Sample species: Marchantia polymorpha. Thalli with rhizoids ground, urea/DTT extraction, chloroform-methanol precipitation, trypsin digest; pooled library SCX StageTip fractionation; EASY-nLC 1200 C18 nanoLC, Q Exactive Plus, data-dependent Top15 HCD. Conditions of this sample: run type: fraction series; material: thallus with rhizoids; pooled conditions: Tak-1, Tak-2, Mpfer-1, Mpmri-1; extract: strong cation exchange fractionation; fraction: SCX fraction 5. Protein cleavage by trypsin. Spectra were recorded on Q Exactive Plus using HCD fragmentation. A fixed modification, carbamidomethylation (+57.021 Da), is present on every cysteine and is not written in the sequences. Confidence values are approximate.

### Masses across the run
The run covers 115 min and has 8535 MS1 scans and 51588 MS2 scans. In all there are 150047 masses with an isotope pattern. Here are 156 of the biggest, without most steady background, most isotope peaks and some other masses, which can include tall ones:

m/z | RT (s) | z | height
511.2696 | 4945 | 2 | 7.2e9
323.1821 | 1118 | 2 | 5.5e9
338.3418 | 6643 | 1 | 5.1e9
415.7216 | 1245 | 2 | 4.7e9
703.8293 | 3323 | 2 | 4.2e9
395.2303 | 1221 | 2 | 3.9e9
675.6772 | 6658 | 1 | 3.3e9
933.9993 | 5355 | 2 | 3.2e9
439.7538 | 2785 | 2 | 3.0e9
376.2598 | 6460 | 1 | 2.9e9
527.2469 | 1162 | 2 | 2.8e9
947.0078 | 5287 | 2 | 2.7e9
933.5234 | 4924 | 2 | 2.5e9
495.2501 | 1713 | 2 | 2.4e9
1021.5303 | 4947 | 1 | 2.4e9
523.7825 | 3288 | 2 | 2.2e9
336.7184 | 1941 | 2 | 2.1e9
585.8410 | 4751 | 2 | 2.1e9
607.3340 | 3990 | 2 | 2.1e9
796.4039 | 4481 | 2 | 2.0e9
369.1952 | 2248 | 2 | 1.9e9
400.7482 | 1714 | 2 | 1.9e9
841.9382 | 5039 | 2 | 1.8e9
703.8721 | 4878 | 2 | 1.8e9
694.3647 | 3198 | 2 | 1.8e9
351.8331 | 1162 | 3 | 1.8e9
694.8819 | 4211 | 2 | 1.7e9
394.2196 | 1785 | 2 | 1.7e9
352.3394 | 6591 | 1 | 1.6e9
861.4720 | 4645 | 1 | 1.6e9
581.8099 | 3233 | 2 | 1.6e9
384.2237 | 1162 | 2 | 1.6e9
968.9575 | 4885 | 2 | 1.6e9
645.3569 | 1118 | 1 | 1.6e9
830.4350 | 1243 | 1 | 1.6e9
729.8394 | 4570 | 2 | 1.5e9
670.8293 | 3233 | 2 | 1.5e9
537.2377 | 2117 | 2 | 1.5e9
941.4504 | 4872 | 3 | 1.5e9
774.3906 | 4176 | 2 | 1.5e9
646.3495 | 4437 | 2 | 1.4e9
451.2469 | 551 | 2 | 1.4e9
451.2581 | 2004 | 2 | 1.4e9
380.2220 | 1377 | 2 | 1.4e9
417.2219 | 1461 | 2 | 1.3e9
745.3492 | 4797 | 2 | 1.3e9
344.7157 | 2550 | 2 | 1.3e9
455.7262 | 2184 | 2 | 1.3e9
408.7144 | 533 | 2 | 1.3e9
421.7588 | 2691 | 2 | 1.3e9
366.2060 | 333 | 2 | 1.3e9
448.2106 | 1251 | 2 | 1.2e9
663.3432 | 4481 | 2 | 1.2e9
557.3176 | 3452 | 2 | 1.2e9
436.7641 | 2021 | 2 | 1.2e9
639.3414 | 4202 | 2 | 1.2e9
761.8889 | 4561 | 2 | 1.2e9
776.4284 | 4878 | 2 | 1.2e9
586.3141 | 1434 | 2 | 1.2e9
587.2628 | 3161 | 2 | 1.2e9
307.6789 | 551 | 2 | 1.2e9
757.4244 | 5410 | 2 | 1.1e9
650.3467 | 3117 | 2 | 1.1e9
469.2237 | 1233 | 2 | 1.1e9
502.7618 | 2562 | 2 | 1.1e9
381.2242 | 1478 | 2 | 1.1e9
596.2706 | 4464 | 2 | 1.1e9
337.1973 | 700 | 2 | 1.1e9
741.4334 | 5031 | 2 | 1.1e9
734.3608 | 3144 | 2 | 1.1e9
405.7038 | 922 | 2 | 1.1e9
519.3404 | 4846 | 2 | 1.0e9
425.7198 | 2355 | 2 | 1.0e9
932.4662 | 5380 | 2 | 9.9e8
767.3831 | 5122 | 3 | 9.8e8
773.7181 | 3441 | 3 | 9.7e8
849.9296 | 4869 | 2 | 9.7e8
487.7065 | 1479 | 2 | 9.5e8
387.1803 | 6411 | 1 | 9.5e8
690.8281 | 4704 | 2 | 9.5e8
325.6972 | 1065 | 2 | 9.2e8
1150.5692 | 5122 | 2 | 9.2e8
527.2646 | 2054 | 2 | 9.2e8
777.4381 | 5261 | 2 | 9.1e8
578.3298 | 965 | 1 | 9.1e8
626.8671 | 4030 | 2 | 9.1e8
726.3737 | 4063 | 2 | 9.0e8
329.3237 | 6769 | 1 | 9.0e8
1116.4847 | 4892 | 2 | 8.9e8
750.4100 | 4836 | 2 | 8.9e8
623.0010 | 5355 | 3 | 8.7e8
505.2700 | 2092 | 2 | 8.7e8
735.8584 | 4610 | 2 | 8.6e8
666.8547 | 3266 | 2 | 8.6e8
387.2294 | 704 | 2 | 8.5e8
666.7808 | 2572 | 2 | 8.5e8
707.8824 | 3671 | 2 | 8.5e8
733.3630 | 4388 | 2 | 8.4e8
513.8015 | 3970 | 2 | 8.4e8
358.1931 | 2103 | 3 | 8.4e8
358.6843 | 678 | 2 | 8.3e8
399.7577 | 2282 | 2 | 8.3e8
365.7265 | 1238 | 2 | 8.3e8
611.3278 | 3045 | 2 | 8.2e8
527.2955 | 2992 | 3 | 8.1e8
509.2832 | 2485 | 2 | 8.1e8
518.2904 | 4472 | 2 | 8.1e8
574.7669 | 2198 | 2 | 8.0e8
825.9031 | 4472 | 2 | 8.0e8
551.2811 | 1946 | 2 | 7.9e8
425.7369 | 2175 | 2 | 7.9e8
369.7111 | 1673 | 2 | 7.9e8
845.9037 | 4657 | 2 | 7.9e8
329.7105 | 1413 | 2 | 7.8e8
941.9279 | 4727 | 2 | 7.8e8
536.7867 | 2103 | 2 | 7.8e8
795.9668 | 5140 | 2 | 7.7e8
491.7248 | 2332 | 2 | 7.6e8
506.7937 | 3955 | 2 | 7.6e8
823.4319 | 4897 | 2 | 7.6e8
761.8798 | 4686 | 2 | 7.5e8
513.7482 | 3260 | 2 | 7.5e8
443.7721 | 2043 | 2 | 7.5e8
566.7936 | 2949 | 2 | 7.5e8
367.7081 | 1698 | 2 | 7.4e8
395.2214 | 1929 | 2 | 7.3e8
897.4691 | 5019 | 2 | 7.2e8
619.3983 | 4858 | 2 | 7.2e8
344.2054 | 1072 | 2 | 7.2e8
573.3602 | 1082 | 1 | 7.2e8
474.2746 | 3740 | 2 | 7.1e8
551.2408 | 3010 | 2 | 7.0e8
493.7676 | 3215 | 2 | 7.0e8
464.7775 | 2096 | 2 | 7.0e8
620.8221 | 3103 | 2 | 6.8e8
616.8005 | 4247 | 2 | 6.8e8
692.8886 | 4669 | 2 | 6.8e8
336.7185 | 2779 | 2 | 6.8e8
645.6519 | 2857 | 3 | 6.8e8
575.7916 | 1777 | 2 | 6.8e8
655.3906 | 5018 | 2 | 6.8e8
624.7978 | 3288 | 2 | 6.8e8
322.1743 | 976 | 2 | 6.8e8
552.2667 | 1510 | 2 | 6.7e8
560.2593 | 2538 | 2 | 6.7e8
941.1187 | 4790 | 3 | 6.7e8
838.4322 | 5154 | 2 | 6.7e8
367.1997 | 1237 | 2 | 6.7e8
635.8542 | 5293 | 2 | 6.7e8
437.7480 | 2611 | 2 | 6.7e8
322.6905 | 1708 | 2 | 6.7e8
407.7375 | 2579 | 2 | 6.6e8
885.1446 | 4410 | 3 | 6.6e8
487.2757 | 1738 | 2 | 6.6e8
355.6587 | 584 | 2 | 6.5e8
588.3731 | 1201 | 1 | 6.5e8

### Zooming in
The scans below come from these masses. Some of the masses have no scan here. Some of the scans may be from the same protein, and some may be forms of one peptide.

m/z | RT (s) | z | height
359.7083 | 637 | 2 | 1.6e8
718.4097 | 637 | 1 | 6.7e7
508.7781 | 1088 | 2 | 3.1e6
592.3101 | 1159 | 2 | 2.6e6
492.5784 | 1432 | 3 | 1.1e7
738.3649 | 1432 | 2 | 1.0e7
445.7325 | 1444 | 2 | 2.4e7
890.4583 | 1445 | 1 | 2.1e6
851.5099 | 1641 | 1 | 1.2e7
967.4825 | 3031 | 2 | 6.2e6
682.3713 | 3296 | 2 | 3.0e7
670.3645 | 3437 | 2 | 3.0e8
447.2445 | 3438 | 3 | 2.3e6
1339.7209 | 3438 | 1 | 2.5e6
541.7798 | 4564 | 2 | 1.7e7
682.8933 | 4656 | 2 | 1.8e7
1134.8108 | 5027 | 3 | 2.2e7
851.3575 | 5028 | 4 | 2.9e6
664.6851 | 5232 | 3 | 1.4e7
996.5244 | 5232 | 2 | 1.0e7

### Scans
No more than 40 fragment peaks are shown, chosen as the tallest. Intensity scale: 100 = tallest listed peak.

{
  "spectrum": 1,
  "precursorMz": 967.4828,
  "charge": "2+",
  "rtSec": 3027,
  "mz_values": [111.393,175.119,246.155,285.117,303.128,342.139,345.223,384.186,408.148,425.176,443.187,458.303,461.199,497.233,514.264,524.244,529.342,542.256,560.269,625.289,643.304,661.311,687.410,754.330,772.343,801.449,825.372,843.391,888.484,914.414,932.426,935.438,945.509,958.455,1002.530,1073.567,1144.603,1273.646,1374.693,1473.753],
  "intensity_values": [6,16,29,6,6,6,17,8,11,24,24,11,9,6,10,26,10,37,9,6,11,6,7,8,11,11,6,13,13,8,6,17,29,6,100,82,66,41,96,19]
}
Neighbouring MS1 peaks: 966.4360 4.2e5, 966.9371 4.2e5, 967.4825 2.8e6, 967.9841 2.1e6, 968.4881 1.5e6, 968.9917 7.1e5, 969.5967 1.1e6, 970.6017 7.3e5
Explained peaks: 175.12: y1, 246.16: y2, 345.22: y3, 458.30: y4, 529.34: y5, 687.41: y7, 801.45: y8, 888.48: y9, 945.51: y10, 1002.53: y11, 1073.57: y12, 1144.60: y13, 1273.65: y14, 1374.69: y15, 1473.75: y16, 303.13: b4, 461.20: b6, 560.27: b7, 661.31: b8, 932.43: b11, 285.12: b4-H2O, 342.14: b5-H2O, 443.19: b6-H2O, 542.26: b7-H2O, 643.30: b8-H2O, 772.34: b9-H2O, 843.39: b10-H2O, 914.41: b11-H2O
Peptide call: SAGSGTVTEAAGGSNGTALVAR
Est. probability: 0.99
Other possibilities: nothing close

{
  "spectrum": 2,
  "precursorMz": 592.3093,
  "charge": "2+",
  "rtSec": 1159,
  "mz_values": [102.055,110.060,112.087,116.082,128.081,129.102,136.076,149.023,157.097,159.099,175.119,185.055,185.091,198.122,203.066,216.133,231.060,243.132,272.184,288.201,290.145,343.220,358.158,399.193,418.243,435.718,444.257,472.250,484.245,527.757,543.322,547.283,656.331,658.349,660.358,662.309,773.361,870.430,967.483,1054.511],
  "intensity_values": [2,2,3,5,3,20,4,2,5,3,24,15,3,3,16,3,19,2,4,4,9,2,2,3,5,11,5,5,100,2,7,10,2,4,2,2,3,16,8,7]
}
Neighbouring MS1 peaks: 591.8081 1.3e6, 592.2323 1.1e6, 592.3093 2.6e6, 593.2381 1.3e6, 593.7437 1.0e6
Explained peaks: 175.12: y1, 444.26: y4, 543.32: y5, 658.35: y6, 870.43: y8, 435.72: y8++, 967.48: y9, 484.25: y9++, 1054.51: y10, 527.76: y10++, 216.13: b2, 198.12: b2-H2O, 157.10: int SP-CO, 185.09: int SP, 203.07: int DD-CO, 231.06: int DD, 112.09: imm. R-NH3
Peptide call: KSPPDDVPATR with an M+1 precursor
Est. probability: 0.99
Other possibilities: nothing close

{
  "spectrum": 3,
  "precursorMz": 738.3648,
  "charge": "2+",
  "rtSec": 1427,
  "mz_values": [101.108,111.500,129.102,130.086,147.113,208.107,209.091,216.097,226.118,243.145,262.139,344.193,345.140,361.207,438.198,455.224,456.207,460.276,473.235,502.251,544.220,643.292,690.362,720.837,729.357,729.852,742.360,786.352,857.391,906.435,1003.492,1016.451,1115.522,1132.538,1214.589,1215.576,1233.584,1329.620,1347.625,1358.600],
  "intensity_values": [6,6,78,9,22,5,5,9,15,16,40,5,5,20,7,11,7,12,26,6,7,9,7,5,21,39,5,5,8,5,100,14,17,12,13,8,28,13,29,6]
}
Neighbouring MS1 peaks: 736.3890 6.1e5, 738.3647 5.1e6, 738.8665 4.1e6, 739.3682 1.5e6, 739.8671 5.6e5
Explained peaks: 147.11: y1, 262.14: y2, 361.21: y3, 460.28: y4, 690.36: y6, 906.44: y8, 1003.49: y9, 502.25: y9++, 1132.54: y10, 1233.58: y11, 1347.63: y12, 243.15: b2, 344.19: b3, 473.24: b4, 1016.45: b9, 1115.52: b10, 1214.59: b11, 1329.62: b12, 129.10: y1-H2O, 130.09: y1-NH3, 1215.58: y11-H2O, 226.12: b2-NH3, 455.22: b4-H2O, 456.21: b4-NH3, 101.11: a1, 729.36: precursor-H2O++, 729.85: precursor-NH3++, 216.10: int NT, 345.14: int NTE, 544.22: int PSETE, 643.29: int PSETEV
Peptide call: KNTEPSETEVVDK
Est. probability: 0.99
Other possibilities: nothing close

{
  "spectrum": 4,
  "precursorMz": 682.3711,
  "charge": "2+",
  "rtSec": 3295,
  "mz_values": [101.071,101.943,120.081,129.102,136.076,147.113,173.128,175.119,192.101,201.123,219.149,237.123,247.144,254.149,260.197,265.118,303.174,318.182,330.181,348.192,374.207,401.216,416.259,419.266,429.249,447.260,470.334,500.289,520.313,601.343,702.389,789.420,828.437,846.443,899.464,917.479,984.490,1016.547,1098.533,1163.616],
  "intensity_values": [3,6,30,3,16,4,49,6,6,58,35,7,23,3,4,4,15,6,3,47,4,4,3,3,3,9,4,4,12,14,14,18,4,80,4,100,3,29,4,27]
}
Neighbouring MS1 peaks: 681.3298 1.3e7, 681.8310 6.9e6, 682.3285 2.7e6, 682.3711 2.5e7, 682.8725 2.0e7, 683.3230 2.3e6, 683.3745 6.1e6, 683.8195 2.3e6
Explained peaks: 175.12: y1, 303.17: y3, 416.26: y4, 601.34: y6, 702.39: y7, 789.42: y8, 846.44: y9, 917.48: y10, 1016.55: y11, 1163.62: y12, 201.12: b2, 348.19: b3, 447.26: b4, 828.44: y9-H2O, 899.46: y10-H2O, 330.18: b3-H2O, 429.25: b4-H2O, 500.29: b5-H2O, 173.13: a2, 419.27: a4, 219.15: int VF-CO, 247.14: int VF, 318.18: int FVA, 101.07: imm. Q, 120.08: imm. F
Peptide call: TVFVAGSTGQIGAR
Est. probability: 0.99
Other possibilities: nothing close

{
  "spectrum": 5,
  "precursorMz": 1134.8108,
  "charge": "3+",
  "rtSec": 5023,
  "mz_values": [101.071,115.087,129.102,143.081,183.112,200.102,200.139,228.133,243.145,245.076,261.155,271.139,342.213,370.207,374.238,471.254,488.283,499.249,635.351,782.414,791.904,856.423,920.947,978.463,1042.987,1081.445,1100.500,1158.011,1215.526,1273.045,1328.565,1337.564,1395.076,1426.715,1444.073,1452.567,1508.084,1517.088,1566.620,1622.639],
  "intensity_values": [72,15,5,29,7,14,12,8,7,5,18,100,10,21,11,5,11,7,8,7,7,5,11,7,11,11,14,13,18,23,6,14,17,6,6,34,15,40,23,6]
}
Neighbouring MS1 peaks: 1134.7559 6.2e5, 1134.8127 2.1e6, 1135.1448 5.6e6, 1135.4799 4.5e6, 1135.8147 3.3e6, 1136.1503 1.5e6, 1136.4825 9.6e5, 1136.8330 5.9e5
Explained peaks: 261.16: y3, 374.24: y4, 488.28: y5, 635.35: y6, 782.41: y7, 1426.72: y13, 791.90: y14++, 856.42: y15++, 920.95: y16++, 978.46: y17++, 1042.99: y18++, 1100.50: y19++, 1158.01: y20++, 1215.53: y21++, 1273.05: y22++, 1337.56: y23++, 1395.08: y24++, 1452.57: y25++, 1517.09: y26++, 1566.62: y27++, 143.08: b2, 271.14: b3, 370.21: b4, 499.25: b5, 129.10: y1-H2O, 471.25: y5-NH3, 1328.57: y23-H2O++, 1444.07: y25-NH3++, 1508.08: y26-H2O++, 115.09: a2, 243.15: a3, 342.21: a4, 200.10: int AQ, 200.14: int QV-CO, 228.13: int QV, 245.08: int ED, 101.07: imm. Q
Peptide call: AAQVEDDEDDDDEDEERPNFGTQFFNLGGK
Est. probability: 0.99
Other possibilities: nothing close

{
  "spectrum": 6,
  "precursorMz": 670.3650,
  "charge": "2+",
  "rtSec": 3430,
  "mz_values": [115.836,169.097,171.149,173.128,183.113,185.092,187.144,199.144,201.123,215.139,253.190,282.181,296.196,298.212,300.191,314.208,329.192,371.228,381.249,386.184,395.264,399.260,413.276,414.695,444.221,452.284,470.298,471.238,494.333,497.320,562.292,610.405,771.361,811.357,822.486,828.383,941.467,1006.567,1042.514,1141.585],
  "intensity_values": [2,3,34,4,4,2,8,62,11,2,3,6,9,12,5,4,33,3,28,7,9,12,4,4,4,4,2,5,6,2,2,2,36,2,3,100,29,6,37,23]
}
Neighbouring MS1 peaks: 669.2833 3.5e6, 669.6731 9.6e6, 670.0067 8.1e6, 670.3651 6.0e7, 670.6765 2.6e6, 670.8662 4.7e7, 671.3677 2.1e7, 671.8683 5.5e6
Explained peaks: 329.19: y3, 444.22: y4, 771.36: y7, 386.18: y7++, 828.38: y8, 414.70: y8++, 941.47: y9, 471.24: y9++, 1042.51: y10, 1141.59: y11, 199.14: b2, 298.21: b3, 399.26: b4, 811.36: y8-NH3, 562.29: y11-H2O++, 381.25: b4-H2O, 494.33: b5-H2O, 171.15: a2, 173.13: int VT-CO, 183.11: int VT-H2O, 187.14: int TI-CO, 201.12: int VT, 215.14: int TI, 282.18: int VVT-H2O, 296.20: int VTI-H2O, 300.19: int VVT, 314.21: int VTI, 371.23: int VTIG, 413.28: int VVTI
Peptide call: VVVTIGPTEDGPR
Est. probability: 0.99
Other possibilities: nothing close

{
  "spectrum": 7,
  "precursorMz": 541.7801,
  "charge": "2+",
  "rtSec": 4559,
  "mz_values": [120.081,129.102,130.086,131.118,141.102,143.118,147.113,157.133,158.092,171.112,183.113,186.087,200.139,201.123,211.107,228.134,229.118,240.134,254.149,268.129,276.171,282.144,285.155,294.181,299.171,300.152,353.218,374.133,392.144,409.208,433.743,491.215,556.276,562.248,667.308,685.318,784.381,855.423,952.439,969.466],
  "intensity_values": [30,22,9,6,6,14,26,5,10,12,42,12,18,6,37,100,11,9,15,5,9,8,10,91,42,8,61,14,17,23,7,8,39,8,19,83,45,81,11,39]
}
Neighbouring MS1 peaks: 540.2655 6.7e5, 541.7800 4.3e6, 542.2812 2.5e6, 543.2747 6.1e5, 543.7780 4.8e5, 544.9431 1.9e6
Explained peaks: 147.11: y1, 294.18: y2, 409.21: y3, 556.28: y4, 685.32: y5, 784.38: y6, 855.42: y7, 969.47: y8, 228.13: b2, 299.17: b3, 129.10: y1-H2O, 130.09: y1-NH3, 276.17: y2-H2O, 667.31: y5-H2O, 952.44: y8-NH3, 211.11: b2-NH3, 282.14: b3-NH3, 200.14: a2, 143.12: int AV-CO, 158.09: int NA-CO, 171.11: int AV, 186.09: int NA, 201.12: int VE-CO, 229.12: int VE, 285.16: int NAV, 374.13: int EFD-H2O, 392.14: int EFD, 491.22: int VEFD, 120.08: imm. F
Peptide call: LNAVEFDFK
Est. probability: 0.99
Other possibilities: nothing close

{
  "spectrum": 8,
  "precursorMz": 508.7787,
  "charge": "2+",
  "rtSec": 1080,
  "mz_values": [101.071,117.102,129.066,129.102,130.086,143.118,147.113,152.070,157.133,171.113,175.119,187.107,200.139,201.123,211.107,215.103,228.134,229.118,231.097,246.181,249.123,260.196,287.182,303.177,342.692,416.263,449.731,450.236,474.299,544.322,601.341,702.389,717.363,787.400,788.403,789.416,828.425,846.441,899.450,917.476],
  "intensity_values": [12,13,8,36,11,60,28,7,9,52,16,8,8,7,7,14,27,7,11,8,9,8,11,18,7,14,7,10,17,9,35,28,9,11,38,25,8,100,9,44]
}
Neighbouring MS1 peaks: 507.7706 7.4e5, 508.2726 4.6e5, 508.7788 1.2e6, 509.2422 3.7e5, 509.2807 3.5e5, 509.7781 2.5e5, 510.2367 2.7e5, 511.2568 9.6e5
Against scan 4, the neutral mass is about 347.18 Da lighter. The peaks in common include that scan's y1, y3, y4, y6, y7, y8, y9 and y10.
Explained peaks: 175.12: y1, 303.18: y3, 416.26: y4, 544.32: y5, 601.34: y6, 702.39: y7, 789.42: y8, 846.44: y9, 917.48: y10, 171.11: b2, 228.13: b3, 342.69: y7-H2O++, 828.43: y9-H2O, 450.24: y10-H2O++, 143.12: a2, 200.14: a3, 129.07: int AG, 101.07: imm. Q
Peptide call: VAGSTGQIGAR
Est. probability: 0.99
Other possibilities: nothing close

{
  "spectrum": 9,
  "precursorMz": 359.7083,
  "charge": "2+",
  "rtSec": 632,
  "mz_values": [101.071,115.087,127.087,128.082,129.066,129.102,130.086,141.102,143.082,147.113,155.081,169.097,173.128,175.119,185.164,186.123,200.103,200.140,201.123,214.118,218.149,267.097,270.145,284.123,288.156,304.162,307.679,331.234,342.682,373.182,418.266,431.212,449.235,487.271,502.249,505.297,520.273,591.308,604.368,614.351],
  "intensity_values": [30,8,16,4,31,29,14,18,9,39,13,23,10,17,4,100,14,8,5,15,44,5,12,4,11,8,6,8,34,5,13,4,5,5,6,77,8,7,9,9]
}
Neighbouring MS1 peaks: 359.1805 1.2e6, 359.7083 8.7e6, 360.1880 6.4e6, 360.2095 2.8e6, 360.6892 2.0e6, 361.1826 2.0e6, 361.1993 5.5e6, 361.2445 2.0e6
Explained peaks: 147.11: y1, 218.15: y2, 331.23: y3, 418.27: y4, 505.30: y5, 604.37: y6, 214.12: b2, 129.10: y1-H2O, 130.09: y1-NH3, 200.14: y2-H2O, 201.12: y2-NH3, 284.12: b3-NH3, 186.12: a2, 270.15: int SSI-H2O, 288.16: int SSI
Peptide call: NVSSIAK
Est. probability: 0.99
Other possibilities: nothing close

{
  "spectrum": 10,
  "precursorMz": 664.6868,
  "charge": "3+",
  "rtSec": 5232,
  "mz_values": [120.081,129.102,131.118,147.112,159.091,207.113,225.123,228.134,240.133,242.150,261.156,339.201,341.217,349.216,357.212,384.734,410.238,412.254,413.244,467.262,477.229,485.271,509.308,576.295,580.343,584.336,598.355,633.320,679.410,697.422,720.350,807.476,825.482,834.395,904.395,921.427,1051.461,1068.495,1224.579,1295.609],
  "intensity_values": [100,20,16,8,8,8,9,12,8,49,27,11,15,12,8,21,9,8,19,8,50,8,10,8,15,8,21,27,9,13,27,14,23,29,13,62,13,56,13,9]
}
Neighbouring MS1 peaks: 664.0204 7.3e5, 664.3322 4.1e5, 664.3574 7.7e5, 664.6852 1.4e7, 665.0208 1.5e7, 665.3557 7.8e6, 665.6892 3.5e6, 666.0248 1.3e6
Explained peaks: 147.11: y1, 261.16: y2, 477.23: y4, 576.30: y5, 633.32: y6, 720.35: y7, 834.40: y8, 921.43: y9, 1068.50: y10, 1224.58: y12, 1295.61: y13, 242.15: b2, 341.22: b3, 412.25: b4, 598.36: b6, 697.42: b7, 825.48: b9, 129.10: y1-H2O, 904.40: y9-NH3, 1051.46: y10-NH3, 225.12: b2-NH3, 580.34: b6-H2O, 679.41: b7-H2O, 807.48: b9-H2O, 228.13: int QV, 357.21: int VASV, 120.08: imm. F
Peptide call: IQVASVVAGVFSNSGVSENK
Est. probability: 0.99
Other possibilities: nothing close

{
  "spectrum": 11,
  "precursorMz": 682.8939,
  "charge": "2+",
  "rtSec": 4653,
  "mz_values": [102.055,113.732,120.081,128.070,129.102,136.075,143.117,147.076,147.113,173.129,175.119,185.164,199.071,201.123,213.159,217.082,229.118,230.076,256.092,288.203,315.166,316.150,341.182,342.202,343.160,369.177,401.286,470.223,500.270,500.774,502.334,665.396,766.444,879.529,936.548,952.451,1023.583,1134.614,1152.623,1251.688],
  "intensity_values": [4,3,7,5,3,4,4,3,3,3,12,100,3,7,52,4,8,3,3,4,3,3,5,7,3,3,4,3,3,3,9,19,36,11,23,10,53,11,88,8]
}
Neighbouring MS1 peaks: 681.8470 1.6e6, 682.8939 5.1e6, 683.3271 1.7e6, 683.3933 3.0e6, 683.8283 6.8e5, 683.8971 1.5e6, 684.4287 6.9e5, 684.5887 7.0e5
Explained peaks: 175.12: y1, 288.20: y2, 401.29: y3, 502.33: y4, 665.40: y5, 766.44: y6, 879.53: y7, 936.55: y8, 1023.58: y9, 1152.62: y10, 1251.69: y11, 213.16: b2, 342.20: b3, 1134.61: y10-H2O, 185.16: a2, 199.07: int ES-H2O, 201.12: int VE-CO, 217.08: int ES, 229.12: int VE, 316.15: int VES, 102.06: imm. E, 136.08: imm. Y
Peptide call: IVESGLTYTIIR
Est. probability: 0.99
Other possibilities: nothing close

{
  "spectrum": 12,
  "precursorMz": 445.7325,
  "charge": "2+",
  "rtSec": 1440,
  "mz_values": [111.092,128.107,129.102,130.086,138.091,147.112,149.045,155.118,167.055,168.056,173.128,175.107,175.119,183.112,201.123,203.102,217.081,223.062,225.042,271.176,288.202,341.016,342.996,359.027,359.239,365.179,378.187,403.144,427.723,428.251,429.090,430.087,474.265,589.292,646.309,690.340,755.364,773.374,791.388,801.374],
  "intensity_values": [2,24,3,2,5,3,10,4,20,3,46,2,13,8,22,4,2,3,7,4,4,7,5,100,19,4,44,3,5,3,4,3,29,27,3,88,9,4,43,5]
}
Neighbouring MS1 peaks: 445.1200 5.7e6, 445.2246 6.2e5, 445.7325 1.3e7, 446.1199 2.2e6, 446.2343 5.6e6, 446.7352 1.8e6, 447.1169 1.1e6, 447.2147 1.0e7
Explained peaks: 175.12: y1, 288.20: y2, 359.24: y3, 474.27: y4, 589.29: y5, 690.34: y6, 791.39: y7, 201.12: b2, 271.18: y2-NH3, 773.37: y7-H2O, 183.11: b2-H2O, 173.13: a2, 175.11: int TT-CO, 203.10: int TT, 217.08: int TD, 403.14: int TDDA
Peptide call: VTTDDALR
Est. probability: 0.99
Other possibilities: nothing close

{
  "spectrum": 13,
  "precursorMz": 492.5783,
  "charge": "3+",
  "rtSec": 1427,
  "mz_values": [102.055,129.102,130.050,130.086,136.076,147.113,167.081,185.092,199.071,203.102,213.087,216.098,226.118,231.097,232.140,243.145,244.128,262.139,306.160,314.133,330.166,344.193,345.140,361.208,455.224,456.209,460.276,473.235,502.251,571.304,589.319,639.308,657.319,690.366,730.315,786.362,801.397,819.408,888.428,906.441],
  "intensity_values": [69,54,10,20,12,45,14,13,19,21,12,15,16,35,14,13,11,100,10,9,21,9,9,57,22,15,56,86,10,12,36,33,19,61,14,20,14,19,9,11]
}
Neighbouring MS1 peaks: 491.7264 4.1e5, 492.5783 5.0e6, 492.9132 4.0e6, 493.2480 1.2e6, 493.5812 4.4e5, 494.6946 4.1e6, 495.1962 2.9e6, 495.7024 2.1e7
Same neutral mass as scan 3, in a different charge state and at about the same time. Shared peaks include scan 3's b4, y1, y2, y3, y4, y6, y8 and y9++.
Explained peaks: 147.11: y1, 262.14: y2, 361.21: y3, 460.28: y4, 589.32: y5, 690.37: y6, 819.41: y7, 906.44: y8, 502.25: y9++, 243.15: b2, 344.19: b3, 473.24: b4, 657.32: b6, 786.36: b7, 129.10: y1-H2O, 130.09: y1-NH3, 244.13: y2-H2O, 571.30: y5-H2O, 801.40: y7-H2O, 888.43: y8-H2O, 226.12: b2-NH3, 455.22: b4-H2O, 456.21: b4-NH3, 639.31: b6-H2O, 167.08: int PS-H2O, 185.09: int PS, 203.10: int TE-CO, 213.09: int TE-H2O, 216.10: int NT, 231.10: int TE, 314.13: int EPS, 330.17: int TEV, 345.14: int NTE, 102.06: imm. E
Peptide call: KNTEPSETEVVDK
Est. probability: 0.99
Other possibilities: nothing close

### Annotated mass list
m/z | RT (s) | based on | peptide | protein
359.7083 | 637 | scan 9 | NVSSIAK | NAD(P)-binding domain-containing protein (A0A176VIE5)
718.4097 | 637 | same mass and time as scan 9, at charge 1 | NVSSIAK | NAD(P)-binding domain-containing protein (A0A176VIE5)
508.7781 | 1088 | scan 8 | VAGSTGQIGAR | NAD(P)-binding domain-containing protein (A0A176VIE5)
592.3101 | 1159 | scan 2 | KSPPDDVPATR with an M+1 precursor | NAD(P)-binding domain-containing protein (A0A176VIE5)
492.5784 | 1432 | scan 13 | KNTEPSETEVVDK | NAD(P)-binding domain-containing protein (A0A176VIE5)
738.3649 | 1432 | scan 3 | KNTEPSETEVVDK | NAD(P)-binding domain-containing protein (A0A176VIE5)
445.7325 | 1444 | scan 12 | VTTDDALR | NAD(P)-binding domain-containing protein (A0A176VIE5)
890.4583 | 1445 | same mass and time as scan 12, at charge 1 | VTTDDALR | NAD(P)-binding domain-containing protein (A0A176VIE5)
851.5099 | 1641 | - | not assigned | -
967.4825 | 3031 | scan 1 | SAGSGTVTEAAGGSNGTALVAR | NAD(P)-binding domain-containing protein (A0A176VIE5)
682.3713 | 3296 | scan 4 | TVFVAGSTGQIGAR | NAD(P)-binding domain-containing protein (A0A176VIE5)
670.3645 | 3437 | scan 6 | VVVTIGPTEDGPR | NAD(P)-binding domain-containing protein (A0A176VIE5)
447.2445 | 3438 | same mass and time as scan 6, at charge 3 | VVVTIGPTEDGPR | NAD(P)-binding domain-containing protein (A0A176VIE5)
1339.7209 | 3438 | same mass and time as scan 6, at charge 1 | VVVTIGPTEDGPR | NAD(P)-binding domain-containing protein (A0A176VIE5)
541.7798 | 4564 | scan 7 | LNAVEFDFK | NAD(P)-binding domain-containing protein (A0A176VIE5)
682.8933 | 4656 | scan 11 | IVESGLTYTIIR | NAD(P)-binding domain-containing protein (A0A176VIE5)
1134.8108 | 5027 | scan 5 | AAQVEDDEDDDDEDEERPNFGTQFFNLGGK | NAD(P)-binding domain-containing protein (A0A176VIE5)
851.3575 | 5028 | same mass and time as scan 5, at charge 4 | AAQVEDDEDDDDEDEERPNFGTQFFNLGGK | NAD(P)-binding domain-containing protein (A0A176VIE5)
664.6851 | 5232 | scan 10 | IQVASVVAGVFSNSGVSENK | NAD(P)-binding domain-containing protein (A0A176VIE5)
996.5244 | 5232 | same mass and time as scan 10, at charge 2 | IQVASVVAGVFSNSGVSENK | NAD(P)-binding domain-containing protein (A0A176VIE5)

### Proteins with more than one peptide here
- Scans 1, 2, 3, 4, 5, 6, 7, 8, 9, 10, 11, 12 and 13: 12 peptides of NAD(P)-binding domain-containing protein (AXG93_960s1210, A0A176VIE5). These scans cover residues 91-101, 115-144, 147-168, 190-203, 246-261, 269-281, 284-291, 335-359 and 393-412 of its 630 residues.